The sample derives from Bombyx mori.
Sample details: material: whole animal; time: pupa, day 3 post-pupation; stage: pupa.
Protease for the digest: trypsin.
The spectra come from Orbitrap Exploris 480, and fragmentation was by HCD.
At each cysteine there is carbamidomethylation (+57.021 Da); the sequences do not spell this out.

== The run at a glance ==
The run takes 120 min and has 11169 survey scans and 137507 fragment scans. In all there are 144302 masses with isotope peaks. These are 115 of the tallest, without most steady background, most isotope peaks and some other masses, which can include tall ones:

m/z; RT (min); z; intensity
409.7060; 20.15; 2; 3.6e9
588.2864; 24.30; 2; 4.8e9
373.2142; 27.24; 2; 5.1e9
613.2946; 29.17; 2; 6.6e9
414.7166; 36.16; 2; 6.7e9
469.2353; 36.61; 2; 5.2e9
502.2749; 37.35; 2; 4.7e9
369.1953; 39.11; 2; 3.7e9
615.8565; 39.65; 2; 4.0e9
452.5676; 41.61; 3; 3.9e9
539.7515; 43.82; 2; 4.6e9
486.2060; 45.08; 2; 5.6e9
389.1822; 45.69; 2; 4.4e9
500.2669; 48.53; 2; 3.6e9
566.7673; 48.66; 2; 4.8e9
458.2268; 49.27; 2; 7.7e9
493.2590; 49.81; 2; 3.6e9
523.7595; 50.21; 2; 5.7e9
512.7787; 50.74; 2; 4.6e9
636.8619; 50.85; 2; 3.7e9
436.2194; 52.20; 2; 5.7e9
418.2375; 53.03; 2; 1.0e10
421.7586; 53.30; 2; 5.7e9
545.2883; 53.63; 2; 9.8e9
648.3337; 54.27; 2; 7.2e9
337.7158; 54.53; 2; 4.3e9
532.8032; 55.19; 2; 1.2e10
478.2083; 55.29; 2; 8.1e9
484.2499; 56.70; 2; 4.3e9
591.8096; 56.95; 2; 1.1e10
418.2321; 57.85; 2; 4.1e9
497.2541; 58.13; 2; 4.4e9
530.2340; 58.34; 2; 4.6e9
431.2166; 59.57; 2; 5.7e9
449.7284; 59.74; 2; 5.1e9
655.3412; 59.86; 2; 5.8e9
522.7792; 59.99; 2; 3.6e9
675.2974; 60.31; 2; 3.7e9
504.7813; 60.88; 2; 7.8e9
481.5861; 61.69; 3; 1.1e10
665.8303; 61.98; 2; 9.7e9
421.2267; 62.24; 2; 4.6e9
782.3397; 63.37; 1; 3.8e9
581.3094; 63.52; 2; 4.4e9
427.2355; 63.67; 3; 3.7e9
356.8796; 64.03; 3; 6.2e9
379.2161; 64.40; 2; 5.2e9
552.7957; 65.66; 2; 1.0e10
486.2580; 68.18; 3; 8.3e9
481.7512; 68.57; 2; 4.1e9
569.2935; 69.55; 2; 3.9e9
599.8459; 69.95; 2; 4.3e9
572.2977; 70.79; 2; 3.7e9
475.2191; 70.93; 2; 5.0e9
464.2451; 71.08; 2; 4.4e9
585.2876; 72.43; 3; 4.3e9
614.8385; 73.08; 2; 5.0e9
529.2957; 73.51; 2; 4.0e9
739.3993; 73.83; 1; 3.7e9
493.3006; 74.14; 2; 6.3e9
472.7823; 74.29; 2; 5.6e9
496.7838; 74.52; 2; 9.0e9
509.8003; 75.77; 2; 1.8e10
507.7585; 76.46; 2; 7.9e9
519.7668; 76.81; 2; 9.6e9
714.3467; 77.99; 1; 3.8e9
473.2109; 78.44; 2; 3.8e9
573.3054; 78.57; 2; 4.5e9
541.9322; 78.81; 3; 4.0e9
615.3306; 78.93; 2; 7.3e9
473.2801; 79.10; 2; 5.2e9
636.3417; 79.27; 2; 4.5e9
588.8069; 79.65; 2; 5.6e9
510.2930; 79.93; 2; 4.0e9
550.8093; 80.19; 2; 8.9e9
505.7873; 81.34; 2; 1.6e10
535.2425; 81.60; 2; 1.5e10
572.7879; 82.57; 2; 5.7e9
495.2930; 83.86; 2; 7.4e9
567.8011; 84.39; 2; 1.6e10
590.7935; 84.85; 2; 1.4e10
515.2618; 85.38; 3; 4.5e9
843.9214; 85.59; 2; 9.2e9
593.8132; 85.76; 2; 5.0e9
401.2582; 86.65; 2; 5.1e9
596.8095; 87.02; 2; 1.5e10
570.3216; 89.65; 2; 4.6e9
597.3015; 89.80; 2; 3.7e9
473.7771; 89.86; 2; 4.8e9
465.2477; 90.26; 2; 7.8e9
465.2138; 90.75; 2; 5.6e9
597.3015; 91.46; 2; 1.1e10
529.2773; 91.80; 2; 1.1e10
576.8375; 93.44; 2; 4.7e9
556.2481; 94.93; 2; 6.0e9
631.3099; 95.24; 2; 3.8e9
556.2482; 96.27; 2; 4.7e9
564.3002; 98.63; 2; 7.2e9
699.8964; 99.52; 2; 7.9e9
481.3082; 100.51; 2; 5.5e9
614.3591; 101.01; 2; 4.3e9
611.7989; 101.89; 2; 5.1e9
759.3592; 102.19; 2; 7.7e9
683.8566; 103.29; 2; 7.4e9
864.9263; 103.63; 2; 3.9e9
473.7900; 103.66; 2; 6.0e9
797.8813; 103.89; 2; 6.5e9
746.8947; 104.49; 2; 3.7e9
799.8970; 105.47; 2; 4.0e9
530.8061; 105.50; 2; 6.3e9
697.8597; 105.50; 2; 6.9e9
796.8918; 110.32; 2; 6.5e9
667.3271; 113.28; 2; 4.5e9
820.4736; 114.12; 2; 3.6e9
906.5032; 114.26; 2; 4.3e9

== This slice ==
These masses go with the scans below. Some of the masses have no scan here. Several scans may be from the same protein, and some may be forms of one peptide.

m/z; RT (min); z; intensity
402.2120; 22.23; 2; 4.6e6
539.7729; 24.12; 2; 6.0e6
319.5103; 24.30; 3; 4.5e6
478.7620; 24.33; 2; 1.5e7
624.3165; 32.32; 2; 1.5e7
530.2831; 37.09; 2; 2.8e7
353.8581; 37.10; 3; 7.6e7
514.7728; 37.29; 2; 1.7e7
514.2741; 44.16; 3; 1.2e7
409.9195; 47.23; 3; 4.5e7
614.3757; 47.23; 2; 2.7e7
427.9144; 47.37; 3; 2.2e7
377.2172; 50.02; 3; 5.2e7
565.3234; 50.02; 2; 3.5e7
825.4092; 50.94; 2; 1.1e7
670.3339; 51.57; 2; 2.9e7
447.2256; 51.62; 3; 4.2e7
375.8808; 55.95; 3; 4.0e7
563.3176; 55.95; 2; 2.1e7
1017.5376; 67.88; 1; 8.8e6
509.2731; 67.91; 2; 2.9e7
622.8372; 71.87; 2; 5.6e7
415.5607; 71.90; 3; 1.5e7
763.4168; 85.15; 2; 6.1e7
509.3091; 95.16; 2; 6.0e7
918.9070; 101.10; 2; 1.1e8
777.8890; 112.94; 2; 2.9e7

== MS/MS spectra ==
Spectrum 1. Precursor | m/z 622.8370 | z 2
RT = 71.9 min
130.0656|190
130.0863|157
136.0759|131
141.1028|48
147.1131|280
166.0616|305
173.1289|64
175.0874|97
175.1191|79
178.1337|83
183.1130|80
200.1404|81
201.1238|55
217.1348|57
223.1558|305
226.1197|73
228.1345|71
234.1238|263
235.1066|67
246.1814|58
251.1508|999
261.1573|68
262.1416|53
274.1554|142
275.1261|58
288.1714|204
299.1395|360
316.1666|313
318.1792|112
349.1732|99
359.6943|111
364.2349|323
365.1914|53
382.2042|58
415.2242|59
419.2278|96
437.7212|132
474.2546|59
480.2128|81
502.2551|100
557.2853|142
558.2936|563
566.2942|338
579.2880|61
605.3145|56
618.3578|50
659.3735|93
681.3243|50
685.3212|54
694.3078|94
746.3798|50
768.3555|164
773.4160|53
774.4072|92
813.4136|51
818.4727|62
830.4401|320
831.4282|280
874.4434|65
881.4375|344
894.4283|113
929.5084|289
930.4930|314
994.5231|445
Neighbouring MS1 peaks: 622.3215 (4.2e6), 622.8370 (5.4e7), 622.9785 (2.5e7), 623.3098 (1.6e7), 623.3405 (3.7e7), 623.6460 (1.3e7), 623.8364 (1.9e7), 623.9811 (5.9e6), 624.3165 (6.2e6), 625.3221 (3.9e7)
Peaks accounted for: 147.1131 (y(1) +K) | 261.1573 (y(2) +N) | 318.1792 (y(3) +G) | 419.2278 (y(4) +T) | 566.2942 (y(5) +F) | 681.3243 (y(6) +D) | 768.3555 (y(7) +S) | 881.4375 (y(8) +L) | 994.5231 (y(9) +L) | 251.1508 (b(2) +LH) | 364.2349 (b(3) +L) | 130.0863 (y(1)-NH3) | 557.2853 (y(10)-H2O(2+)) | 223.1558 (a(2))
Plausible peptides:
1) LHLLSDFTGNK | 99%
Source protein: Nesprin-1 (A0A8R2LZD3)
Another precursor seems to contribute: LNHHPFQVSIDVMSDK (3+), giving 228.1345 (b(2)) | 262.1416 (y(2)) | 349.1732 (y(3)) | 365.1914 (b(3)) | 480.2128 (y(4)) | 502.2551 (b(4)) | 694.3078 (y(6)) | 746.3798 (b(6)) | 894.4283 (y(8))

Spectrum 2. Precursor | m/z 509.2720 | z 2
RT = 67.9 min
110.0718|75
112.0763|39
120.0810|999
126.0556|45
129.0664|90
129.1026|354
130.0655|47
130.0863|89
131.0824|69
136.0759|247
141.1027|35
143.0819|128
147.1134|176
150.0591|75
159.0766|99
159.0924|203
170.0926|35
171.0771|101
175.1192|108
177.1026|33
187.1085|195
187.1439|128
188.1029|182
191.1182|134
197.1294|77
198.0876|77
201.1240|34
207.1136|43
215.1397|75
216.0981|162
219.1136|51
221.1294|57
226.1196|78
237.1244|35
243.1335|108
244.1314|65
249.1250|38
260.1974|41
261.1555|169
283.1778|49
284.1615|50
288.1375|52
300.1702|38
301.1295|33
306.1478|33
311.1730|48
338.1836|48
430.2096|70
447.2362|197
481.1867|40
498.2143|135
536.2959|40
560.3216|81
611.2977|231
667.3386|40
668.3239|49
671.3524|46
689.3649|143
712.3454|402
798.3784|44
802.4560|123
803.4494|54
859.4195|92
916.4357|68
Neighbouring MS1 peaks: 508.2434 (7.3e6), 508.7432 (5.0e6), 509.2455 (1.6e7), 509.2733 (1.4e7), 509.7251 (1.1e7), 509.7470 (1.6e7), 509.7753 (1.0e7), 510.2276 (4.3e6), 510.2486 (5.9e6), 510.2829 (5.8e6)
Peaks accounted for: 147.1134 (y(1) +K) | 261.1555 (y(2) +N) | 447.2362 (y(3) +W) | 560.3216 (y(4) +I) | 689.3649 (y(5) +E) | 802.4560 (y(6) +L) | 216.0981 (b(2) +NT) | 129.1026 (y(1)-H2O) | 130.0863 (y(1)-NH3) | 244.1314 (y(2)-NH3) | 430.2096 (y(3)-NH3) | 671.3524 (y(5)-H2O) | 198.0876 (b(2)-H2O) | 311.1730 (b(3)-H2O) | 188.1029 (a(2)) | 159.0924 (imm(W))
Plausible peptides:
1) NTLEIWNK | 99%
Source protein: Nesprin-1 (A0A8R2LZD3)
Another precursor seems to contribute: TGFTLCYR (2+), giving 159.0766 (b(2)) | 175.1192 (y(1)) | 306.1478 (b(3)) | 338.1836 (y(2)) | 498.2143 (y(3)) | 611.2977 (y(4)) | 712.3454 (y(5)) | 859.4195 (y(6)) | 916.4357 (y(7))

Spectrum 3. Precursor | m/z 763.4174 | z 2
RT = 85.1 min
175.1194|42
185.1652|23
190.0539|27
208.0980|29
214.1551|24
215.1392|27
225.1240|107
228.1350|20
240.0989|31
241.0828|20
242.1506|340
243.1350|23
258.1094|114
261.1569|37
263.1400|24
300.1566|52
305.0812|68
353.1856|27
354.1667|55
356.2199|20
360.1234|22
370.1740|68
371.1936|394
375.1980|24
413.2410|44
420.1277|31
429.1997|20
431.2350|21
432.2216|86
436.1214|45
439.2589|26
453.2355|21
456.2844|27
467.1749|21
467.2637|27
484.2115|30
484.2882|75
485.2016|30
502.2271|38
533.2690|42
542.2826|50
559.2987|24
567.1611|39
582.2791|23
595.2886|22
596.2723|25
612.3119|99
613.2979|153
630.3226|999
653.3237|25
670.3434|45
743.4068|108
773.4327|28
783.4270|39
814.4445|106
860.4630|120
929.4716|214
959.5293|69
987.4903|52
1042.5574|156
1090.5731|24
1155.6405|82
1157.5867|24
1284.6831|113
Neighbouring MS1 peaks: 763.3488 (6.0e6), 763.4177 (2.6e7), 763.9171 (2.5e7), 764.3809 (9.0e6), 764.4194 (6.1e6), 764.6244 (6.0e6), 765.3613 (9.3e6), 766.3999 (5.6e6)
Peaks accounted for: 261.1569 (y(2) +NK) | 375.1980 (y(3) +N) | 432.2216 (y(4) +G) | 533.2690 (y(5) +T) | 630.3226 (y(6) +P) | 743.4068 (y(7) +I) | 814.4445 (y(8) +A) | 929.4716 (y(9) +D) | 1042.5574 (y(10) +L) | 1155.6405 (y(11) +L) | 1284.6831 (y(12) +E) | 242.1506 (b(2) +IQ) | 371.1936 (b(3) +E) | 783.4270 (b(7)) | 612.3119 (y(6)-H2O) | 613.2979 (y(6)-NH3) | 225.1240 (b(2)-NH3) | 353.1856 (b(3)-H2O) | 354.1667 (b(3)-NH3) | 214.1551 (a(2)) | 215.1392 (int EL-CO) | 240.0989 (int QE-H2O) | 243.1350 (int EL) | 258.1094 (int QE) | 300.1566 (int LDA) | 356.2199 (int ELL) | 370.1740 (int PTGN) | 413.2410 (int LLDA)
Plausible peptides:
1) IQELLDAIPTGNNK | 99%
Source protein: Nesprin-1 (A0A8R2LZD3)

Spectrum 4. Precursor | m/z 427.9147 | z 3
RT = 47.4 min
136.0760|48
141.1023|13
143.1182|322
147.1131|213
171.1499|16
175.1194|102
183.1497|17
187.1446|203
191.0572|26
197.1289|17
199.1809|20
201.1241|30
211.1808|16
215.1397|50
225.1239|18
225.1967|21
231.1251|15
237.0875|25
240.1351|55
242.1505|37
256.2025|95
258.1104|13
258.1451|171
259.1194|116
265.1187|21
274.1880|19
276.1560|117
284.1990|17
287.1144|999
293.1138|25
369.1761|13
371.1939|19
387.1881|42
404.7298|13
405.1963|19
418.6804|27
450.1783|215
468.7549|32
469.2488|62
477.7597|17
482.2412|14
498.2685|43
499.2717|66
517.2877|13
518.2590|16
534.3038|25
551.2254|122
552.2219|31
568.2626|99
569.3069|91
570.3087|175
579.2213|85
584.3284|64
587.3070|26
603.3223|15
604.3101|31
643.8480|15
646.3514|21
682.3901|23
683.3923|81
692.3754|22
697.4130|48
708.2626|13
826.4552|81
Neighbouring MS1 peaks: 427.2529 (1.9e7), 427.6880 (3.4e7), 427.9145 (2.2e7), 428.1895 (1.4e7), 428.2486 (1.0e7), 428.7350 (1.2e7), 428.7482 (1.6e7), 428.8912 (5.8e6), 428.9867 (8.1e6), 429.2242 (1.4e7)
Peaks accounted for: 175.1194 (y(1) +R) | 584.3284 (y(5)) | 697.4130 (y(6) +I) | 826.4552 (y(7) +E) | 477.7597 (y(8)(2+) +Q) | 534.3038 (y(9)(2+) +L) | 215.1397 (b(2) +TL) | 404.7298 (y(7)-H2O(2+)) | 468.7549 (y(8)-H2O(2+)) | 469.2488 (y(8)-NH3(2+)) | 197.1289 (b(2)-H2O) | 187.1446 (a(2))
Plausible peptides:
1) TLLQEIGSHKR | 99%
Source protein: Nesprin-1 (A0A8R2LZD3)

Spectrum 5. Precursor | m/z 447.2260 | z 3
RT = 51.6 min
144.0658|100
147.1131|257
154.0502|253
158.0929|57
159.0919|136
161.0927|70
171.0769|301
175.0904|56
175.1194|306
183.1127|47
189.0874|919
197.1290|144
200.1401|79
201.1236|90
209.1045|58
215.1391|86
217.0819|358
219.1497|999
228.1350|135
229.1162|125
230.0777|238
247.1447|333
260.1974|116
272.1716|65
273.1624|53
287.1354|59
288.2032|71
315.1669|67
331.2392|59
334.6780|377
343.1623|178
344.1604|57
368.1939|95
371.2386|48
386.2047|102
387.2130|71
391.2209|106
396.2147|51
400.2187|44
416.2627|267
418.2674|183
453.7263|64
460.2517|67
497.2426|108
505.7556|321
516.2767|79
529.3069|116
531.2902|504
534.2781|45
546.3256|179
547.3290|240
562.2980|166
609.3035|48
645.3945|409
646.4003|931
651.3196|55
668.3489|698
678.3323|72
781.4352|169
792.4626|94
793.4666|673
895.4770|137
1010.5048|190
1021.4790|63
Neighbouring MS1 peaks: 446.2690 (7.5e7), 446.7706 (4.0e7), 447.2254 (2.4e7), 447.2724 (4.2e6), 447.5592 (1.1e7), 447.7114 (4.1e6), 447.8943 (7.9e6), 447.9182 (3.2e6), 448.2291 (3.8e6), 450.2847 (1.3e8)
Peaks accounted for: 175.1194 (y(1) +R) | 288.2032 (y(2) +L) | 416.2627 (y(3) +Q) | 531.2902 (y(4) +D) | 668.3489 (y(5) +H) | 334.6780 (y(5)(2+)) | 781.4352 (y(6) +L) | 391.2209 (y(6)(2+)) | 895.4770 (y(7) +N) | 1010.5048 (y(8) +D) | 505.7556 (y(8)(2+)) | 562.2980 (y(9)(2+) +I) | 217.0819 (b(2) +SE) | 158.0929 (y(1)-NH3) | 651.3196 (y(5)-NH3) | 497.2426 (y(8)-NH3(2+)) | 189.0874 (a(2)) | 343.1623 (int IDN)
Plausible peptides:
1) SEIDNLHDQLR | 99%
Source protein: Nesprin-1 (A0A8R2LZD3)

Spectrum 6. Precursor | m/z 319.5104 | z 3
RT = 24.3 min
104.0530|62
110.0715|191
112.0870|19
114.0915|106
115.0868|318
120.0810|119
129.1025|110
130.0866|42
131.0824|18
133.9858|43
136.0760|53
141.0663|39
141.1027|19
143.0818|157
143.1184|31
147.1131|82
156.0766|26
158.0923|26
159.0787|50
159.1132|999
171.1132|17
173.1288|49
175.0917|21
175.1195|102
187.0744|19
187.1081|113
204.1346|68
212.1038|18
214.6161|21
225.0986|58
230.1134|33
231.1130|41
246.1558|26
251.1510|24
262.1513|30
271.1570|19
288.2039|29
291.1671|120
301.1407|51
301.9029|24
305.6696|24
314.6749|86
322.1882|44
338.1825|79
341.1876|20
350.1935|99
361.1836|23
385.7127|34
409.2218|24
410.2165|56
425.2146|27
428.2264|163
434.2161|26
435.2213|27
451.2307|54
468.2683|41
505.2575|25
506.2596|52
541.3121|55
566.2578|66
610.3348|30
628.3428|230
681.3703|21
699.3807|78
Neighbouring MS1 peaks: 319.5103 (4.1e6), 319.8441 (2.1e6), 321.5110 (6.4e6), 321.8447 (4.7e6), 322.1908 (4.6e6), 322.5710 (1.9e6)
Peaks accounted for: 147.1131 (y(1) +K) | 204.1346 (y(2) +G) | 291.1671 (y(3) +S) | 428.2264 (y(4) +H) | 214.6161 (y(4)(2+)) | 541.3121 (y(5) +L) | 271.1570 (y(5)(2+)) | 628.3428 (y(6) +S) | 314.6749 (y(6)(2+)) | 699.3807 (y(7) +A) | 350.1935 (y(7)(2+)) | 385.7127 (y(8)(2+) +A) | 187.1081 (b(2) +SV) | 129.1025 (y(1)-H2O) | 130.0866 (y(1)-NH3) | 410.2165 (y(4)-H2O) | 262.1513 (y(5)-H2O(2+)) | 610.3348 (y(6)-H2O) | 305.6696 (y(6)-H2O(2+)) | 681.3703 (y(7)-H2O) | 341.1876 (y(7)-H2O(2+)) | 159.1132 (a(2)) | 115.0868 (int AA-CO) | 131.0824 (int AS-CO) | 141.0663 (int AS-H2O) | 143.0818 (int AA) | 143.1184 (int VA-CO) | 159.0787 (int AS) | 171.1132 (int VA) | 212.1038 (int AAS-H2O) | 225.0986 (int HS) | 230.1134 (int AAS) | 251.1510 (int LH) | 338.1825 (int SLH) | 409.2218 (int ASLH) | 425.2146 (int SLHS) | 110.0715 (imm(H))
Plausible peptides:
1) SVAASLHSGK | 99%
Source protein: Nesprin-1 (A0A8R2LZD3)

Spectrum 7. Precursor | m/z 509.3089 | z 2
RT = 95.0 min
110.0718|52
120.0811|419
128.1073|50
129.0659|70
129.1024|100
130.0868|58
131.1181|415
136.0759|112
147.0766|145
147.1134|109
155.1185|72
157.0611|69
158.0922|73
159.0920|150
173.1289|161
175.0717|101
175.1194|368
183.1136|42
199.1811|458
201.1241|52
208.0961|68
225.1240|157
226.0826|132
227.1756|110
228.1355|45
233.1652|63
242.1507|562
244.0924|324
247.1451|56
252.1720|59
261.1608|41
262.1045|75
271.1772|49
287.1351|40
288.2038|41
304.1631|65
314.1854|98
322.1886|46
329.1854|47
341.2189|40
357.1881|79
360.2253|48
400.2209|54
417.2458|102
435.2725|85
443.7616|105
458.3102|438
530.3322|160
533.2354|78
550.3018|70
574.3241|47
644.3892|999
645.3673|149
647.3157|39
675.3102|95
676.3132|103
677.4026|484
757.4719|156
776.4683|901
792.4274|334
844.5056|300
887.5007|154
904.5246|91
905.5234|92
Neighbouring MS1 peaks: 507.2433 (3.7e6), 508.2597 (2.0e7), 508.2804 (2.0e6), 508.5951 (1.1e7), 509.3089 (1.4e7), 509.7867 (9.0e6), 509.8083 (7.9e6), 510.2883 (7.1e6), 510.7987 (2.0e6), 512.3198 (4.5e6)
Peaks accounted for: 175.1194 (y(1) +R) | 304.1631 (y(2) +E) | 417.2458 (y(3) +L) | 530.3322 (y(4) +L) | 677.4026 (y(5) +F) | 776.4683 (y(6) +V) | 904.5246 (y(7) +Q) | 242.1507 (b(2) +LQ) | 341.2189 (b(3) +V) | 158.0922 (y(1)-NH3) | 287.1351 (y(2)-NH3) | 400.2209 (y(3)-NH3) | 887.5007 (y(7)-NH3) | 443.7616 (y(7)-H2O(2+)) | 225.1240 (b(2)-NH3) | 120.0811 (imm(F)) | 905.5234 (y(7) isotope)
Plausible peptides:
1) LQVFLLER | 99%
Source protein: Nesprin-1 (A0A8R2LZD3)
Another precursor seems to contribute: SSSIWGILR (2+), giving 175.0717 (b(2)) | 262.1045 (b(3)) | 288.2038 (y(2)) | 458.3102 (y(4)) | 644.3892 (y(5)) | 757.4719 (y(6)) | 844.5056 (y(7))

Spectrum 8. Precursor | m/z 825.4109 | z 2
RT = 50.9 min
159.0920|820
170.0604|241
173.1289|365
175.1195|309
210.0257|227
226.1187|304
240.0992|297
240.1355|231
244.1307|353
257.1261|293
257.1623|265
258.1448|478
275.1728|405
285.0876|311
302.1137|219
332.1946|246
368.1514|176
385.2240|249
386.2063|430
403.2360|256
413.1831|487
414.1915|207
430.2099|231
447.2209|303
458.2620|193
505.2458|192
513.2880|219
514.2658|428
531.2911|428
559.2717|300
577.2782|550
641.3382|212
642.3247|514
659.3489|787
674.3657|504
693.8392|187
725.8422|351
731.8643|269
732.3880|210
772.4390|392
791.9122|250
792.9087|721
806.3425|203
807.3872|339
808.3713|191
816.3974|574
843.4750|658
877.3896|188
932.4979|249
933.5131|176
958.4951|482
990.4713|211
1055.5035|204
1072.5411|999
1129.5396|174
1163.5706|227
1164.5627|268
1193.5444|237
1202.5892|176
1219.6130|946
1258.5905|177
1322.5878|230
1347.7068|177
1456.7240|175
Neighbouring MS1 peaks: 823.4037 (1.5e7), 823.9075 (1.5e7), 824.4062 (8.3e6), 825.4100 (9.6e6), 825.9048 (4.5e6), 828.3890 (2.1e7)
Peaks accounted for: 275.1728 (y(2) +QK) | 403.2360 (y(3) +Q) | 531.2911 (y(4) +Q) | 659.3489 (y(5) +Q) | 772.4390 (y(6) +I) | 843.4750 (y(7) +A) | 958.4951 (y(8) +D) | 1072.5411 (y(9) +N) | 1219.6130 (y(10) +F) | 1347.7068 (y(11) +K) | 674.3657 (y(11)(2+)) | 731.8643 (y(12)(2+) +D) | 302.1137 (b(2) +WD) | 430.2099 (b(3) +K) | 577.2782 (b(4) +F) | 806.3425 (b(6) +ND) | 877.3896 (b(7) +A) | 990.4713 (b(8) +I) | 257.1623 (y(2)-H2O) | 258.1448 (y(2)-NH3) | 385.2240 (y(3)-H2O) | 386.2063 (y(3)-NH3) | 514.2658 (y(4)-NH3) | 642.3247 (y(5)-NH3) | 1055.5035 (y(9)-NH3) | 1202.5892 (y(10)-NH3) | 413.1831 (b(3)-NH3) | 559.2717 (b(4)-H2O) | 816.3974 (parent-NH3(2+)) | 244.1307 (int DK) | 257.1261 (int QQ) | 505.2458 (int DKFN) | 159.0920 (imm(W))
Plausible peptides:
1) WDKFNDAIQQQQK via the M+1 peak | 99%
Source protein: Nesprin-1 (A0A8R2LZD3)

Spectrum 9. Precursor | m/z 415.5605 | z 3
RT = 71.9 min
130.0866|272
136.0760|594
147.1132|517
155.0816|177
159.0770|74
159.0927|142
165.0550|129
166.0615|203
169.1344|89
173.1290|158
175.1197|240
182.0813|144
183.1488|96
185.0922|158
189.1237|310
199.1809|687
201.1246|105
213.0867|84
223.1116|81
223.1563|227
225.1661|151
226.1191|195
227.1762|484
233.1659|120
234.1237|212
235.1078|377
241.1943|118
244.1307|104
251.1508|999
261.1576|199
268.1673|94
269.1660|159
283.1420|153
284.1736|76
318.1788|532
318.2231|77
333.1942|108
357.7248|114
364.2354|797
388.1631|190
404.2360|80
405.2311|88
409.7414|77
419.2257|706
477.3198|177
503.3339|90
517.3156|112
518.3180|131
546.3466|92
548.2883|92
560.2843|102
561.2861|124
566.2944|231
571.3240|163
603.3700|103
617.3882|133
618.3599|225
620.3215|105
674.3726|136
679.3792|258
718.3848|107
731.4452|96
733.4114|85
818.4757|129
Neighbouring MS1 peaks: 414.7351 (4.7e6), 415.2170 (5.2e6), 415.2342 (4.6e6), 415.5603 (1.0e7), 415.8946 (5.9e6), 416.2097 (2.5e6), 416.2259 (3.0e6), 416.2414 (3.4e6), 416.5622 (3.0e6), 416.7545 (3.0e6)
The same neutral mass as scan 1, in a different charge state and at about the same time. The peaks in common include that scan's b(2), b(3), y(1), y(2), y(3), y(4) and y(5).
Peaks accounted for: 147.1132 (y(1) +K) | 261.1576 (y(2) +N) | 318.1788 (y(3) +G) | 419.2257 (y(4) +T) | 566.2944 (y(5) +F) | 251.1508 (b(2) +LH) | 364.2354 (b(3) +L) | 477.3198 (b(4) +L) | 679.3792 (b(6) +SD) | 130.0866 (y(1)-NH3) | 244.1307 (y(2)-NH3) | 548.2883 (y(5)-H2O) | 546.3466 (b(5)-H2O) | 223.1563 (a(2))
Plausible peptides:
1) LHLLSDFTGNK | 99%
Source protein: Nesprin-1 (A0A8R2LZD3)

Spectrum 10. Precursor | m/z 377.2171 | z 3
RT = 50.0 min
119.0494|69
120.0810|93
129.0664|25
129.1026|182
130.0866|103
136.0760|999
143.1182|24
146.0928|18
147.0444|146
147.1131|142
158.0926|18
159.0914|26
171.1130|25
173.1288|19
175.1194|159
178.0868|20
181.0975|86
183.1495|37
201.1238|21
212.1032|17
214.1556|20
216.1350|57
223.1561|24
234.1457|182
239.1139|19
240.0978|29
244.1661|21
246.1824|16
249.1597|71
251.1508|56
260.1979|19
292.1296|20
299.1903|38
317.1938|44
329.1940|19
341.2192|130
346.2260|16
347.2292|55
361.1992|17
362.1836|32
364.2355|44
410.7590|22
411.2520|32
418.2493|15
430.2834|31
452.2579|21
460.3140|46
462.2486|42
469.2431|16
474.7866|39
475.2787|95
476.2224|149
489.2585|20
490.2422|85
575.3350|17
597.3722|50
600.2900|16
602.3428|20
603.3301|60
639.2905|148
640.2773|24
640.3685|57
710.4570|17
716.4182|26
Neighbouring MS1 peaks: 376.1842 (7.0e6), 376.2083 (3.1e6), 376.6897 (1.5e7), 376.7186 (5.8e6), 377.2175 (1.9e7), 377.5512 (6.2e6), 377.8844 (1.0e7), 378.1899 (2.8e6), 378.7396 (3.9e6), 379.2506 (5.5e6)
Peaks accounted for: 147.1131 (y(1) +K) | 234.1457 (y(2) +S) | 347.2292 (y(3) +I) | 460.3140 (y(4) +L) | 597.3722 (y(5) +H) | 299.1903 (y(5)(2+)) | 710.4570 (y(6) +L) | 292.1296 (b(2) +YQ) | 129.1026 (y(1)-H2O) | 130.0866 (y(1)-NH3) | 216.1350 (y(2)-H2O) | 410.7590 (y(7)-H2O(2+)) | 411.2520 (y(7)-NH3(2+)) | 474.7866 (y(8)-H2O(2+)) | 475.2787 (y(8)-NH3(2+)) | 173.1288 (int IS-CO) | 201.1238 (int IS) | 223.1561 (int LH-CO) | 251.1508 (int LH) | 364.2355 (int LHL) | 136.0760 (imm(Y))
Plausible peptides:
1) YQQLHLISK | 99%
Source protein: Nesprin-1 (A0A8R2LZD3)

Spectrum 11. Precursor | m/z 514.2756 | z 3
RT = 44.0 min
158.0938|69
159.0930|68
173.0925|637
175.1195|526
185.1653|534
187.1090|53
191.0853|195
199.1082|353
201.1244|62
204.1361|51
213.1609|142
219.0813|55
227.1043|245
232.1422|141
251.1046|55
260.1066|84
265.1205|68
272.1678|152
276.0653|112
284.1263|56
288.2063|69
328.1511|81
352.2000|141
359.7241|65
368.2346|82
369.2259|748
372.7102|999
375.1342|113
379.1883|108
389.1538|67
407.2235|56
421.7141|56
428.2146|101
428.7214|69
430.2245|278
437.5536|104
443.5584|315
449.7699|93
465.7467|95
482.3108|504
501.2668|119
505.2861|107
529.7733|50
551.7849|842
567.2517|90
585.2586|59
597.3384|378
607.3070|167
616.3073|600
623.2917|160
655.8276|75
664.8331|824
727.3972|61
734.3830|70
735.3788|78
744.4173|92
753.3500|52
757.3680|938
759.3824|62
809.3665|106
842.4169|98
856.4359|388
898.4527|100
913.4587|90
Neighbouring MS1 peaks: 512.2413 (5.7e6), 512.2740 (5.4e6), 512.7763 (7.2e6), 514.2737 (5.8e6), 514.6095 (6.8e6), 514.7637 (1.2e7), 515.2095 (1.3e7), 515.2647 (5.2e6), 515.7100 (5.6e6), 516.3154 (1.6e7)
Peaks accounted for: 175.1195 (y(1) +R) | 288.2063 (y(2) +I) | 744.4173 (y(6)) | 372.7102 (y(6)(2+)) | 430.2245 (y(7)(2+) +N(deam)) | 465.7467 (y(8)(2+) +A) | 501.2668 (y(9)(2+) +A) | 551.7849 (y(10)(2+) +T) | 616.3073 (y(11)(2+) +E) | 664.8331 (y(12)(2+) +P) | 443.5584 (y(12)(3+)) | 213.1609 (b(2) +VL) | 158.0938 (y(1)-NH3) | 842.4169 (y(7)-NH3) | 421.7141 (y(7)-NH3(2+)) | 913.4587 (y(8)-NH3) | 607.3070 (y(11)-H2O(2+)) | 655.8276 (y(12)-H2O(2+)) | 185.1653 (a(2)) | 173.0925 (int TA) | 199.1082 (int PE-CO) | 227.1043 (int PE) | 328.1511 (int PET)
Plausible peptides:
1) VLPETAAN(deam)GRENIR | 99%
Source protein: Nesprin-1 (A0A8R2LZD3)

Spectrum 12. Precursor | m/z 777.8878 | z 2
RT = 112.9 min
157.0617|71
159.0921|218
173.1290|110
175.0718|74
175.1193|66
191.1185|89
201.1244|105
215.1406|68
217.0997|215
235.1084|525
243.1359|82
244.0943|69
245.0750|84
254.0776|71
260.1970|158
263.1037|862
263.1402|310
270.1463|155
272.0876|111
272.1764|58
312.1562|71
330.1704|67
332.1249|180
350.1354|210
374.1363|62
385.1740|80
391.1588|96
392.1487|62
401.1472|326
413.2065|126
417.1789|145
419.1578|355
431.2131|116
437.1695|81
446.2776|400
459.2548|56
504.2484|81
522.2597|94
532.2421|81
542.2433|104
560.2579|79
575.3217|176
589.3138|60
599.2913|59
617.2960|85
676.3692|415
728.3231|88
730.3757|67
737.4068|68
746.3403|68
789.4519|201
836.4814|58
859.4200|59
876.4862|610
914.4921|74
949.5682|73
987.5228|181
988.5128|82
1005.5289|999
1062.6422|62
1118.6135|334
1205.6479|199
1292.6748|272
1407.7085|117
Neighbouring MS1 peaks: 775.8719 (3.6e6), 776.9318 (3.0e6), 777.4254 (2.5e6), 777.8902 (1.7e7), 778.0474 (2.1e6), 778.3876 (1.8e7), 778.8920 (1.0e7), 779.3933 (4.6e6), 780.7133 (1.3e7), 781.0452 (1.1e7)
Peaks accounted for: 260.1970 (y(2) +LK) | 446.2776 (y(3) +W) | 575.3217 (y(4) +E) | 676.3692 (y(5) +T) | 789.4519 (y(6) +I) | 876.4862 (y(7) +S) | 1005.5289 (y(8) +E) | 1118.6135 (y(9) +I) | 1205.6479 (y(10) +S) | 1292.6748 (y(11) +S) | 1407.7085 (y(12) +D) | 263.1037 (b(2) +FD) | 350.1354 (b(3) +S) | 437.1695 (b(4) +S) | 987.5228 (y(8)-H2O) | 332.1249 (b(3)-H2O) | 419.1578 (b(4)-H2O) | 532.2421 (b(5)-H2O) | 235.1084 (a(2)) | 157.0617 (int SS-H2O) | 173.1290 (int SI-CO) | 175.0718 (int SS) | 201.1244 (int SI) | 215.1406 (int IT) | 243.1359 (int IE) | 417.1789 (int TEW) | 431.2131 (int ESIT) | 159.0921 (imm(W))
Plausible peptides:
1) FDSSIESITEWLK | 99%
Source protein: Nesprin-1 (A0A8R2LZD3)

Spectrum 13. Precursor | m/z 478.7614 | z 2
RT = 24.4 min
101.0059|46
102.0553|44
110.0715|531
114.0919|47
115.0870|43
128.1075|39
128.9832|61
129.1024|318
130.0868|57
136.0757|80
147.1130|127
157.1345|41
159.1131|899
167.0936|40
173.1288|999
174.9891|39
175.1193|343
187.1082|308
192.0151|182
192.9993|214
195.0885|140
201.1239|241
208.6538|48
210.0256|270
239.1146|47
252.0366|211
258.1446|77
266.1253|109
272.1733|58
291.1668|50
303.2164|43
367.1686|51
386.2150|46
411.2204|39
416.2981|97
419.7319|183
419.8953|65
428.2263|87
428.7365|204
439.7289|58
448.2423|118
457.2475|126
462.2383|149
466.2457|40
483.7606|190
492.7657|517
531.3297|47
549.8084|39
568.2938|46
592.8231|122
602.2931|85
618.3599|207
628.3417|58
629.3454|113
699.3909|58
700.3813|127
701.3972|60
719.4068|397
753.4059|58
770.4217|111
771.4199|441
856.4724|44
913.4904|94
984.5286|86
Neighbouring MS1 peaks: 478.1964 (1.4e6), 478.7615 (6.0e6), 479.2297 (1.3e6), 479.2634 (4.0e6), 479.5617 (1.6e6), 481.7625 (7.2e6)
Same neutral mass as scan 6, in a different charge state and at about the same time. Recurring here: scan 6's b(2), y(1), y(3), y(4) and y(6).
Peaks accounted for: 147.1130 (y(1) +K) | 291.1668 (y(3) +SG) | 428.2263 (y(4) +H) | 628.3417 (y(6) +SL) | 770.4217 (y(8) +AA) | 187.1082 (b(2) +SV) | 258.1446 (b(3) +A) | 129.1024 (y(1)-H2O) | 130.0868 (y(1)-NH3) | 159.1131 (a(2)) | 110.0715 (imm(H))
Plausible peptides:
1) SVAASLHSGK | 99%
Source protein: Nesprin-1 (A0A8R2LZD3)

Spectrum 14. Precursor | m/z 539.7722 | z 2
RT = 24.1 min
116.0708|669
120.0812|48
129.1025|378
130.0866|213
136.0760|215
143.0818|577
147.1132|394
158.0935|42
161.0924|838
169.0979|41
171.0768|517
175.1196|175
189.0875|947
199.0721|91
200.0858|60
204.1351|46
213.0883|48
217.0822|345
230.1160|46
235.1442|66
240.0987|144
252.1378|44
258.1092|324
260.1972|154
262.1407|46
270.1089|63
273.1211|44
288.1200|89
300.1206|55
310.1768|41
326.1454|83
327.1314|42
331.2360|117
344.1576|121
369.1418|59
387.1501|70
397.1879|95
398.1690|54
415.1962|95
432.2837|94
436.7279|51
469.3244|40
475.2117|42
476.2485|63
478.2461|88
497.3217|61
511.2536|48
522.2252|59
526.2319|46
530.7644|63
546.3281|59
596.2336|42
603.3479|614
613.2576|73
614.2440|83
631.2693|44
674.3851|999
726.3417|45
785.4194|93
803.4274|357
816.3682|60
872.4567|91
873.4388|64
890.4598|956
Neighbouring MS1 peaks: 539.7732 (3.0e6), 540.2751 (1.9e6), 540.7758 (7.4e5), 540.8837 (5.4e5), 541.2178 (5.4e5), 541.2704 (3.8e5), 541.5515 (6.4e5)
Peaks accounted for: 147.1132 (y(1) +K) | 260.1972 (y(2) +I) | 331.2360 (y(3) +A) | 432.2837 (y(4) +T) | 546.3281 (y(5) +N) | 603.3479 (y(6) +G) | 674.3851 (y(7) +A) | 803.4274 (y(8) +E) | 890.4598 (y(9) +S) | 189.0875 (b(2) +ST) | 129.1025 (y(1)-H2O) | 130.0866 (y(1)-NH3) | 785.4194 (y(8)-H2O) | 872.4567 (y(9)-H2O) | 873.4388 (y(9)-NH3) | 436.7279 (y(9)-H2O(2+)) | 171.0768 (b(2)-H2O) | 258.1092 (b(3)-H2O) | 387.1501 (b(4)-H2O) | 161.0924 (a(2)) | 530.7644 (parent-H2O(2+)) | 199.0721 (int SE-H2O) | 217.0822 (int SE) | 270.1089 (int SEA-H2O) | 273.1211 (int GNT) | 288.1200 (int SEA) | 344.1576 (int AGNT)
Plausible peptides:
1) STSEAGNTAIK | 99%
Source protein: Nesprin-1 (A0A8R2LZD3)

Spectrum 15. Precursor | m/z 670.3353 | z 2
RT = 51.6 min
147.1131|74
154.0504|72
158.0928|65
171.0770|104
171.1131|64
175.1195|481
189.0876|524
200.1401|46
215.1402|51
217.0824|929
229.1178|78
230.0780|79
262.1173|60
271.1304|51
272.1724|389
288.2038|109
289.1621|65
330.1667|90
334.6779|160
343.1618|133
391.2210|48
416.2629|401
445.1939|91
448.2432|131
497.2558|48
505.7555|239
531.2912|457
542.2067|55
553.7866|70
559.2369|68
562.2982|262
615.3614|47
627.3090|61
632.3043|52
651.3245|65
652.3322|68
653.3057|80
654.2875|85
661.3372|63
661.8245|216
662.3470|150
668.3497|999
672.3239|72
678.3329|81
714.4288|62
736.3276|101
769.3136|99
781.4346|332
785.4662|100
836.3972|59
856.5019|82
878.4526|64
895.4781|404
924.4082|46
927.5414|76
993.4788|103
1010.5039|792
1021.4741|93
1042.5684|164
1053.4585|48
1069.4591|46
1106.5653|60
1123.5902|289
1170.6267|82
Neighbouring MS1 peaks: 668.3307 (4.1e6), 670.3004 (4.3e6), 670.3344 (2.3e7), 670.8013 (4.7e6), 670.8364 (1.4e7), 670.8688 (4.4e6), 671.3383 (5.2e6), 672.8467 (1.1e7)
Same neutral mass as scan 5, in a different charge state and at about the same time. Shared peaks include scan 5's y(5), y(5)(2+), y(6), y(6)(2+), y(7), y(8), y(8)(2+) and y(9)(2+).
Peaks accounted for: 175.1195 (y(1) +R) | 288.2038 (y(2) +L) | 416.2629 (y(3) +Q) | 531.2912 (y(4) +D) | 668.3497 (y(5) +H) | 334.6779 (y(5)(2+)) | 781.4346 (y(6) +L) | 391.2210 (y(6)(2+)) | 895.4781 (y(7) +N) | 448.2432 (y(7)(2+)) | 1010.5039 (y(8) +D) | 505.7555 (y(8)(2+)) | 1123.5902 (y(9) +I) | 562.2982 (y(9)(2+)) | 217.0824 (b(2) +SE) | 330.1667 (b(3) +I) | 445.1939 (b(4) +D) | 559.2369 (b(5) +N) | 672.3239 (b(6) +L) | 924.4082 (b(8) +HD) | 158.0928 (y(1)-NH3) | 651.3245 (y(5)-NH3) | 878.4526 (y(7)-NH3) | 993.4788 (y(8)-NH3) | 1106.5653 (y(9)-NH3) | 553.7866 (y(9)-NH3(2+)) | 542.2067 (b(5)-NH3) | 189.0876 (a(2)) | 661.3372 (parent-H2O(2+)) | 661.8245 (parent-NH3(2+)) | 229.1178 (int ID) | 230.0780 (int DN) | 343.1618 (int IDN)
Plausible peptides:
1) SEIDNLHDQLR | 99%
Source protein: Nesprin-1 (A0A8R2LZD3)

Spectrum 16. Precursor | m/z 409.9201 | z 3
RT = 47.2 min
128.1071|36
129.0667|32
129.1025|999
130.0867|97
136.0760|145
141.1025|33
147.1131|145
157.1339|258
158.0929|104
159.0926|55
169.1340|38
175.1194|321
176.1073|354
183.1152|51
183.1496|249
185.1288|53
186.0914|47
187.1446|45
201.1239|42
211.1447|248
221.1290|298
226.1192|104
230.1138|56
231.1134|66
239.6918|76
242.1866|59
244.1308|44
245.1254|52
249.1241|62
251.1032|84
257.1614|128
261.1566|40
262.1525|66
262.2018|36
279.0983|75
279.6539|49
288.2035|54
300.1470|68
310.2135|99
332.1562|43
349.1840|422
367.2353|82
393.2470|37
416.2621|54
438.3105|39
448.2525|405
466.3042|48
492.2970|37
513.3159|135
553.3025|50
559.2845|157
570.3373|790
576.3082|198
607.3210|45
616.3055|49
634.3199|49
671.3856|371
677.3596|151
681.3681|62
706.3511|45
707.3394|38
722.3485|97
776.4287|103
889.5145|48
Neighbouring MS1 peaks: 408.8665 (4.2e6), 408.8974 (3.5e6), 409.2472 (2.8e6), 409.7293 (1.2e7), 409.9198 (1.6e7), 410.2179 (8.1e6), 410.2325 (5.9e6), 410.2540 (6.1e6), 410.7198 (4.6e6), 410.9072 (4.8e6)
Peaks accounted for: 175.1194 (y(1) +R) | 262.1525 (y(2) +S) | 349.1840 (y(3) +S) | 448.2525 (y(4) +V) | 576.3082 (y(5) +Q) | 677.3596 (y(6) +T) | 776.4287 (y(7) +V) | 889.5145 (y(8) +L) | 242.1866 (b(2) +LK) | 158.0929 (y(1)-NH3) | 245.1254 (y(2)-NH3) | 332.1562 (y(3)-NH3) | 559.2845 (y(5)-NH3) | 279.6539 (y(5)-H2O(2+)) | 310.2135 (int PLV) | 438.3105 (int KPLV)
Plausible peptides:
1) LKPLVTQVSSR | 99%
Source protein: Nesprin-1 (A0A8R2LZD3)

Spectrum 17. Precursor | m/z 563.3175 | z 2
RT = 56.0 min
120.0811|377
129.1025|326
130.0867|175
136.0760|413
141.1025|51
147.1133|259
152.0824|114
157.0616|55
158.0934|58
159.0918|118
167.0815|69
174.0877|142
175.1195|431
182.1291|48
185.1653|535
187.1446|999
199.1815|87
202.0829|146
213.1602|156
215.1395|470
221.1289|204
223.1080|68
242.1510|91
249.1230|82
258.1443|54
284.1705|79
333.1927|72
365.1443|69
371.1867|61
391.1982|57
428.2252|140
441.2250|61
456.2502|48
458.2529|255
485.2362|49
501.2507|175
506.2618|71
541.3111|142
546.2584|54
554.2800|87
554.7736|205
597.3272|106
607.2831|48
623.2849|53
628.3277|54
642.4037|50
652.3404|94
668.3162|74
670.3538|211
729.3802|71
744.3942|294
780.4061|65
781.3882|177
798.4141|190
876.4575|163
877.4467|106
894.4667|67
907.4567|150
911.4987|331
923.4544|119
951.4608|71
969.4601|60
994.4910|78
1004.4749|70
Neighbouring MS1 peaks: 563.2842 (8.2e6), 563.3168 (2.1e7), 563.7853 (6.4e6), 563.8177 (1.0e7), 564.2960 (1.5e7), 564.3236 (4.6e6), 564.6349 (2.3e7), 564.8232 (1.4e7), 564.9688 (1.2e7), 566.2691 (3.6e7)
Compared with scan 4, the neutral mass is about 156.10 Da lighter. Recurring here: that scan's b(2). Shifted by that mass, divided by the ion's charge: scan 4's y(5) to 428.2252 (y(4) here), y(6) to 541.3111 (y(5) here), y(7) to 670.3538 (y(6) here), y(9)(2+) to 456.2502 (y(8)(2+) here).
Peaks accounted for: 147.1133 (y(1) +K) | 284.1705 (y(2) +H) | 428.2252 (y(4) +GS) | 541.3111 (y(5) +I) | 670.3538 (y(6) +E) | 798.4141 (y(7) +Q) | 911.4987 (y(8) +L) | 456.2502 (y(8)(2+)) | 215.1395 (b(2) +TL) | 129.1025 (y(1)-H2O) | 130.0867 (y(1)-NH3) | 652.3404 (y(6)-H2O) | 780.4061 (y(7)-H2O) | 781.3882 (y(7)-NH3) | 391.1982 (y(7)-NH3(2+)) | 894.4667 (y(8)-NH3) | 187.1446 (a(2)) | 258.1443 (int IGS)
Plausible peptides:
1) TLLQEIGSHK | 99%
Source protein: Nesprin-1 (A0A8R2LZD3)

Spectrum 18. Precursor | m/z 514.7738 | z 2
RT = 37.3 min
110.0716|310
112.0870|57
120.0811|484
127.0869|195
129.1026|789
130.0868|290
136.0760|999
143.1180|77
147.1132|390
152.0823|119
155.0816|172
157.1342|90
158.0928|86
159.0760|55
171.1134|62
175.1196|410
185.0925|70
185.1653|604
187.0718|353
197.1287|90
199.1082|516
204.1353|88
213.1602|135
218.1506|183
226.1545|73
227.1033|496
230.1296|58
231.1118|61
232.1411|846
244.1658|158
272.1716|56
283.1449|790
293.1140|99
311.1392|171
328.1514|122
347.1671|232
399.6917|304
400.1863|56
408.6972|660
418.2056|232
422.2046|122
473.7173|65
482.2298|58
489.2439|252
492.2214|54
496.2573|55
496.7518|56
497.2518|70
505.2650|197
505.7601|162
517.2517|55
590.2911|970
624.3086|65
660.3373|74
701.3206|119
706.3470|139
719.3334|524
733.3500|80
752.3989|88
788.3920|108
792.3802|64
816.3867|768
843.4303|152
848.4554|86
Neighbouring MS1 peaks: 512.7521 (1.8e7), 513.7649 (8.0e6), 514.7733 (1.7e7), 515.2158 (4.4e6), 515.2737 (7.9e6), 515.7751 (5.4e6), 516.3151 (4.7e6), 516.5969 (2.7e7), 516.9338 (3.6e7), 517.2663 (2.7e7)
Compared with scan 11, the neutral mass is about 512.27 Da lighter. Shared peaks include scan 11's b(2) and y(1). Shifted by that mass, divided by the ion's charge: that scan's y(6) to 232.1411 (y(2) here), y(12)(2+) to 408.6972 (y(8)(2+) here).
Peaks accounted for: 175.1196 (y(1) +R) | 232.1411 (y(2) +G) | 347.1671 (y(3) +N(deam)) | 418.2056 (y(4) +A) | 489.2439 (y(5) +A) | 590.2911 (y(6) +T) | 719.3334 (y(7) +E) | 816.3867 (y(8) +P) | 408.6972 (y(8)(2+)) | 213.1602 (b(2) +VL) | 158.0928 (y(1)-NH3) | 701.3206 (y(7)-H2O) | 399.6917 (y(8)-H2O(2+)) | 400.1863 (y(8)-NH3(2+)) | 185.1653 (a(2)) | 159.0760 (int AN(deam)-CO) | 187.0718 (int AN(deam)) | 199.1082 (int PE-CO) | 227.1033 (int PE) | 328.1514 (int PET) | 112.0870 (imm(R-NH3))
Plausible peptides:
1) VLPETAAN(deam)GR | 99%
Source protein: Nesprin-1 (A0A8R2LZD3)

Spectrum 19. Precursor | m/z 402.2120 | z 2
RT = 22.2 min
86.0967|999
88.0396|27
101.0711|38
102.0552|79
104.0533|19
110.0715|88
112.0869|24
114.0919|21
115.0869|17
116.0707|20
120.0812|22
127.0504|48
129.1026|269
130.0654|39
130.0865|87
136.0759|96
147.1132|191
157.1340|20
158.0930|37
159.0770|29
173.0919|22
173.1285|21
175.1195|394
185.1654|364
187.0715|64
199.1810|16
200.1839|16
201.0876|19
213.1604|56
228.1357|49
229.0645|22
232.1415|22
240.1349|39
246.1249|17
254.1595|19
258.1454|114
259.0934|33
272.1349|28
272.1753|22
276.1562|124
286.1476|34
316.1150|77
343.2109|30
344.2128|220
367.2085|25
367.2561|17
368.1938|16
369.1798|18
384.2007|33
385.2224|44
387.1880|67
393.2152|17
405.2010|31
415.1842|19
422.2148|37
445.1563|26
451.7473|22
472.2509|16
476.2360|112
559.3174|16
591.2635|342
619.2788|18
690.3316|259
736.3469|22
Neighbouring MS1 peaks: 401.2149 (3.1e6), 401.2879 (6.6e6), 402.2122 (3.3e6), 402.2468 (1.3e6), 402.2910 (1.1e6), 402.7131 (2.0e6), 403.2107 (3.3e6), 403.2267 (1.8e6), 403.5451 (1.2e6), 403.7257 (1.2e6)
Peaks accounted for: 147.1132 (y(1) +K) | 276.1562 (y(2) +E) | 405.2010 (y(3) +E) | 476.2360 (y(4) +A) | 591.2635 (y(5) +D) | 690.3316 (y(6) +V) | 213.1604 (b(2) +IV) | 129.1026 (y(1)-H2O) | 130.0865 (y(1)-NH3) | 258.1454 (y(2)-H2O) | 387.1880 (y(3)-H2O) | 185.1654 (a(2)) | 159.0770 (int DA-CO) | 173.0919 (int AE-CO) | 187.0715 (int DA) | 201.0876 (int AE) | 259.0934 (int EE) | 316.1150 (int DAE) | 415.1842 (int VDAE) | 445.1563 (int DAEE) | 86.0967 (imm(L/I)) | 88.0396 (imm(D)) | 102.0552 (imm(E))
Plausible peptides:
1) IVDAEEK | 99%
Source protein: Nesprin-1 (A0A8R2LZD3)

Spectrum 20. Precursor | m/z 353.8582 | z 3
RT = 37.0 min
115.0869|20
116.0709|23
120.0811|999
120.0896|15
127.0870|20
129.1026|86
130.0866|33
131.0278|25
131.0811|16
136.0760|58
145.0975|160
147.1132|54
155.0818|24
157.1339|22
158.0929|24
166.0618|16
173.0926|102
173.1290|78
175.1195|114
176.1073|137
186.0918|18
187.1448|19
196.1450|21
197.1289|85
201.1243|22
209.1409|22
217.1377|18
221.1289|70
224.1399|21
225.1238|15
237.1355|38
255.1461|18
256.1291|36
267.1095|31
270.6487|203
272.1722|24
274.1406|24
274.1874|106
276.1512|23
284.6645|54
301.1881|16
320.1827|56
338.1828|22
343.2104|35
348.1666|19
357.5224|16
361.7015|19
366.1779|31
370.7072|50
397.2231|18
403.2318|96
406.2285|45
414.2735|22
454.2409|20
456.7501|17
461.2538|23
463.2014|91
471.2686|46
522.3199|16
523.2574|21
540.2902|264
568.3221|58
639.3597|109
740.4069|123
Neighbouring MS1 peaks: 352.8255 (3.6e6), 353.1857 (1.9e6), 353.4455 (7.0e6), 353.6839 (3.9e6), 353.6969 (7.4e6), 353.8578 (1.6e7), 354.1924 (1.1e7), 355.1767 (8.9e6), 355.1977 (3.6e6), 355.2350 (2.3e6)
Peaks accounted for: 175.1195 (y(1) +R) | 274.1874 (y(2) +V) | 403.2318 (y(3) +E) | 540.2902 (y(4) +H) | 270.6487 (y(4)(2+)) | 639.3597 (y(5) +V) | 320.1827 (y(5)(2+)) | 740.4069 (y(6) +T) | 370.7072 (y(6)(2+)) | 406.2285 (y(7)(2+) +A) | 456.7501 (y(8)(2+) +T) | 158.0929 (y(1)-NH3) | 361.7015 (y(6)-H2O(2+)) | 397.2231 (y(7)-H2O(2+)) | 221.1289 (a(2)) | 145.0975 (int TA-CO) | 155.0818 (int TA-H2O) | 173.0926 (int TA) | 173.1290 (int TV-CO) | 201.1243 (int TV) | 209.1409 (int VH-CO) | 237.1355 (int VH) | 256.1291 (int TAT-H2O) | 267.1095 (int HE) | 274.1406 (int TAT) | 338.1828 (int TVH) | 348.1666 (int VHE-H2O) | 366.1779 (int VHE) | 120.0811 (imm(F))
Plausible peptides:
1) FTATVHEVR | 99%
Source protein: Nesprin-1 (A0A8R2LZD3)

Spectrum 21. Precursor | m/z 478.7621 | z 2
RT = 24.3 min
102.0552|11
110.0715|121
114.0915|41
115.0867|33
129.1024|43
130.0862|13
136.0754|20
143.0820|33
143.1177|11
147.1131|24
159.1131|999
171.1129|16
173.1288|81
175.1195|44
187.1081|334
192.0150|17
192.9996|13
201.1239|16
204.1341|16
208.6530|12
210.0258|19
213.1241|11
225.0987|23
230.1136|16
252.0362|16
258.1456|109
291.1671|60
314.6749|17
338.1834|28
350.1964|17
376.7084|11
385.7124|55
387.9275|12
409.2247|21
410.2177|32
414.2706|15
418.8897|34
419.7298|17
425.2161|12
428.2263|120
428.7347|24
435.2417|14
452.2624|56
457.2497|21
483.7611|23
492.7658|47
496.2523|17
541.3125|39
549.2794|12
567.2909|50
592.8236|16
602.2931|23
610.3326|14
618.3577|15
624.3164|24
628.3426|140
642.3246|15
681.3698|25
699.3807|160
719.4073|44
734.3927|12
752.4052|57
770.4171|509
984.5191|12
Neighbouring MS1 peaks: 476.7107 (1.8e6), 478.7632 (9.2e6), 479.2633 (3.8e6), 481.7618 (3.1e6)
The same neutral mass as scan 6, at another charge and at about the same time. Shared peaks include scan 6's y(3), y(4), y(5), y(6), y(6)(2+), y(7), y(7)(2+) and y(8)(2+).
Peaks accounted for: 147.1131 (y(1) +K) | 204.1341 (y(2) +G) | 291.1671 (y(3) +S) | 428.2263 (y(4) +H) | 541.3125 (y(5) +L) | 628.3426 (y(6) +S) | 314.6749 (y(6)(2+)) | 699.3807 (y(7) +A) | 350.1964 (y(7)(2+)) | 770.4171 (y(8) +A) | 385.7124 (y(8)(2+)) | 435.2417 (y(9)(2+) +V) | 187.1081 (b(2) +SV) | 258.1456 (b(3) +A) | 129.1024 (y(1)-H2O) | 130.0862 (y(1)-NH3) | 410.2177 (y(4)-H2O) | 610.3326 (y(6)-H2O) | 681.3698 (y(7)-H2O) | 752.4052 (y(8)-H2O) | 376.7084 (y(8)-H2O(2+)) | 159.1131 (a(2)) | 115.0867 (int AA-CO) | 143.0820 (int AA) | 143.1177 (int VA-CO) | 171.1129 (int VA) | 173.1288 (int SL-CO) | 201.1239 (int SL) | 225.0987 (int HS) | 230.1136 (int AAS) | 338.1834 (int SLH) | 425.2161 (int SLHS) | 110.0715 (imm(H))
Plausible peptides:
1) SVAASLHSGK | 99%
Source protein: Nesprin-1 (A0A8R2LZD3)

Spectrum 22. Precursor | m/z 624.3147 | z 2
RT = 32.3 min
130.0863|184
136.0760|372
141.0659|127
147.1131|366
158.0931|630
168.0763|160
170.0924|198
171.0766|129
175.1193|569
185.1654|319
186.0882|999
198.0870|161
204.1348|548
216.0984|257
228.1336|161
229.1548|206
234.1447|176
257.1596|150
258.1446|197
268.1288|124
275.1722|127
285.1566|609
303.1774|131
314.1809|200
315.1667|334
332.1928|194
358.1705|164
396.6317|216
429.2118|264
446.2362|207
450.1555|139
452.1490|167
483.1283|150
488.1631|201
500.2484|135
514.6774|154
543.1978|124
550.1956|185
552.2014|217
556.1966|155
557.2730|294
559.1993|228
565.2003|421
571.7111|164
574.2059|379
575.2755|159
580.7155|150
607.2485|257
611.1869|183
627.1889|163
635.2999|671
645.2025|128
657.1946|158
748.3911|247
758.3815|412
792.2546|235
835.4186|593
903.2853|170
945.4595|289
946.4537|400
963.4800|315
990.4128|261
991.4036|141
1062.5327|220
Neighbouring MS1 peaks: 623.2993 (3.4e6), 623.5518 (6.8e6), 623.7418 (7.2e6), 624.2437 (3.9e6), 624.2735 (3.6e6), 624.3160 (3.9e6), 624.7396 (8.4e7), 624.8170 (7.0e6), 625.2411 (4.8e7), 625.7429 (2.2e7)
Peaks accounted for: 147.1131 (y(1) +K) | 275.1722 (y(2) +Q) | 635.2999 (y(6)) | 748.3911 (y(7) +I) | 835.4186 (y(8) +S) | 963.4800 (y(9) +Q) | 186.0882 (b(2) +NA) | 285.1566 (b(3) +V) | 500.2484 (b(5) +QS) | 130.0863 (y(1)-NH3) | 258.1446 (y(2)-NH3) | 945.4595 (y(9)-H2O) | 946.4537 (y(9)-NH3) | 168.0763 (b(2)-H2O) | 268.1288 (b(3)-NH3) | 158.0931 (a(2)) | 257.1596 (a(3)) | 315.1667 (int VQS)
Plausible peptides:
1) NAVQSIGSSEQK | 99%
Source protein: Nesprin-1 (A0A8R2LZD3)

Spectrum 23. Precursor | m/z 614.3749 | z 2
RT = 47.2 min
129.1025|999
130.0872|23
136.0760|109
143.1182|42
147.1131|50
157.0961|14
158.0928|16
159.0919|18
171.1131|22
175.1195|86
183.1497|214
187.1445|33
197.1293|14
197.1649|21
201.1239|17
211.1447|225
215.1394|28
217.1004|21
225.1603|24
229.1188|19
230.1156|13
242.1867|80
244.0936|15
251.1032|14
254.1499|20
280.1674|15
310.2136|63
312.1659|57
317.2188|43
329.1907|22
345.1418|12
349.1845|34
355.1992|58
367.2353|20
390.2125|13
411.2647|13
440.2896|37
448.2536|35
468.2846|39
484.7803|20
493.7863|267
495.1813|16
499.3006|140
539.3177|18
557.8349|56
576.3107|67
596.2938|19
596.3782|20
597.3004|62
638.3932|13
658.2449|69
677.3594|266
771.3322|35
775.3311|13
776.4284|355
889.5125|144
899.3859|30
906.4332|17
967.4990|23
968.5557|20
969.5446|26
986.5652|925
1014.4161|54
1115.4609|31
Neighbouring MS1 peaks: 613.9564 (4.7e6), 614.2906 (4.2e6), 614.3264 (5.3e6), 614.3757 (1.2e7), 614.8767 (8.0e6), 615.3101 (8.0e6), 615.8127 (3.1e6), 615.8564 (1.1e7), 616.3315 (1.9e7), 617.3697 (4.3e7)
The same neutral mass as scan 16, in a different charge state and at about the same time. The peaks in common include scan 16's b(2), y(1), y(3), y(4), y(5), y(6), y(7) and y(8).
Peaks accounted for: 175.1195 (y(1) +R) | 349.1845 (y(3) +SS) | 448.2536 (y(4) +V) | 576.3107 (y(5) +Q) | 677.3594 (y(6) +T) | 776.4284 (y(7) +V) | 889.5125 (y(8) +L) | 986.5652 (y(9) +P) | 493.7863 (y(9)(2+)) | 557.8349 (y(10)(2+) +K) | 242.1867 (b(2) +LK) | 440.2896 (b(8)(2+)) | 158.0928 (y(1)-NH3) | 968.5557 (y(9)-H2O) | 969.5446 (y(9)-NH3) | 484.7803 (y(9)-H2O(2+)) | 225.1603 (b(2)-NH3) | 183.1497 (int PL-CO) | 201.1239 (int VT) | 211.1447 (int PL) | 230.1156 (int TQ) | 310.2136 (int PLV) | 411.2647 (int PLVT) | 539.3177 (int PLVTQ) | 638.3932 (int PLVTQV)
Plausible peptides:
1) LKPLVTQVSSR | 99%
Source protein: Nesprin-1 (A0A8R2LZD3)
Another precursor seems to contribute: ITDQIYCCR (2+), giving 215.1394 (b(2)) | 495.1813 (y(3)) | 658.2449 (y(4)) | 771.3322 (y(5)) | 899.3859 (y(6)) | 1014.4161 (y(7)) | 1115.4609 (y(8))

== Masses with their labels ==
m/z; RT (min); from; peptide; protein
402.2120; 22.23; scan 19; IVDAEEK; Nesprin-1 (A0A8R2LZD3)
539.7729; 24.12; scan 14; STSEAGNTAIK; Nesprin-1 (A0A8R2LZD3)
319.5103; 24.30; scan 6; SVAASLHSGK; Nesprin-1 (A0A8R2LZD3)
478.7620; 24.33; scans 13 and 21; SVAASLHSGK; Nesprin-1 (A0A8R2LZD3)
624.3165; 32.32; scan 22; NAVQSIGSSEQK; Nesprin-1 (A0A8R2LZD3)
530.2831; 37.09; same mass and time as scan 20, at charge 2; FTATVHEVR; Nesprin-1 (A0A8R2LZD3)
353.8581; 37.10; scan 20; FTATVHEVR; Nesprin-1 (A0A8R2LZD3)
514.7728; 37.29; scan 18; VLPETAAN(deam)GR; Nesprin-1 (A0A8R2LZD3)
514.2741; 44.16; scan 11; VLPETAAN(deam)GRENIR; Nesprin-1 (A0A8R2LZD3)
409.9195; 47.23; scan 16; LKPLVTQVSSR; Nesprin-1 (A0A8R2LZD3)
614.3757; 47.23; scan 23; LKPLVTQVSSR; Nesprin-1 (A0A8R2LZD3)
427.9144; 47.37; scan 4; TLLQEIGSHKR; Nesprin-1 (A0A8R2LZD3)
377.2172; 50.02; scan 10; YQQLHLISK; Nesprin-1 (A0A8R2LZD3)
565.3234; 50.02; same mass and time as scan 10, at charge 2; YQQLHLISK; Nesprin-1 (A0A8R2LZD3)
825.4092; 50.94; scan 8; WDKFNDAIQQQQK via the M+1 peak; Nesprin-1 (A0A8R2LZD3)
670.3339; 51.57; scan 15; SEIDNLHDQLR; Nesprin-1 (A0A8R2LZD3)
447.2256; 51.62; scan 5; SEIDNLHDQLR; Nesprin-1 (A0A8R2LZD3)
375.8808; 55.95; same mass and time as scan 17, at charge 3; TLLQEIGSHK; Nesprin-1 (A0A8R2LZD3)
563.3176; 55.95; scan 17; TLLQEIGSHK; Nesprin-1 (A0A8R2LZD3)
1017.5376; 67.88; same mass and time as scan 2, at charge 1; NTLEIWNK; Nesprin-1 (A0A8R2LZD3)
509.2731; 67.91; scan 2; NTLEIWNK; Nesprin-1 (A0A8R2LZD3)
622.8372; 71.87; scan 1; LHLLSDFTGNK; Nesprin-1 (A0A8R2LZD3)
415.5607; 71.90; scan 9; LHLLSDFTGNK; Nesprin-1 (A0A8R2LZD3)
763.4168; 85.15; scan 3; IQELLDAIPTGNNK; Nesprin-1 (A0A8R2LZD3)
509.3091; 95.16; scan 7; LQVFLLER; Nesprin-1 (A0A8R2LZD3)
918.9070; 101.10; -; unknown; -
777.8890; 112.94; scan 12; FDSSIESITEWLK; Nesprin-1 (A0A8R2LZD3)

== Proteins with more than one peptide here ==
- Scans 1, 2, 3, 4, 5, 6, 7, 8, 9, 10, 11, 12, 13, 14, 15, 16, 17, 18, 19, 20, 21, 22 and 23: 18 peptides of Nesprin-1 (A0A8R2LZD3). These scans cover residues 3466-3499, 3502-3522, 3580-3599, 3652-3659, 3676-3689, 3699-3711, 3740-3746, 3764-3774, 3785-3794, 3853-3863, 3873-3886 and 3923-3931 of its 16957 residues.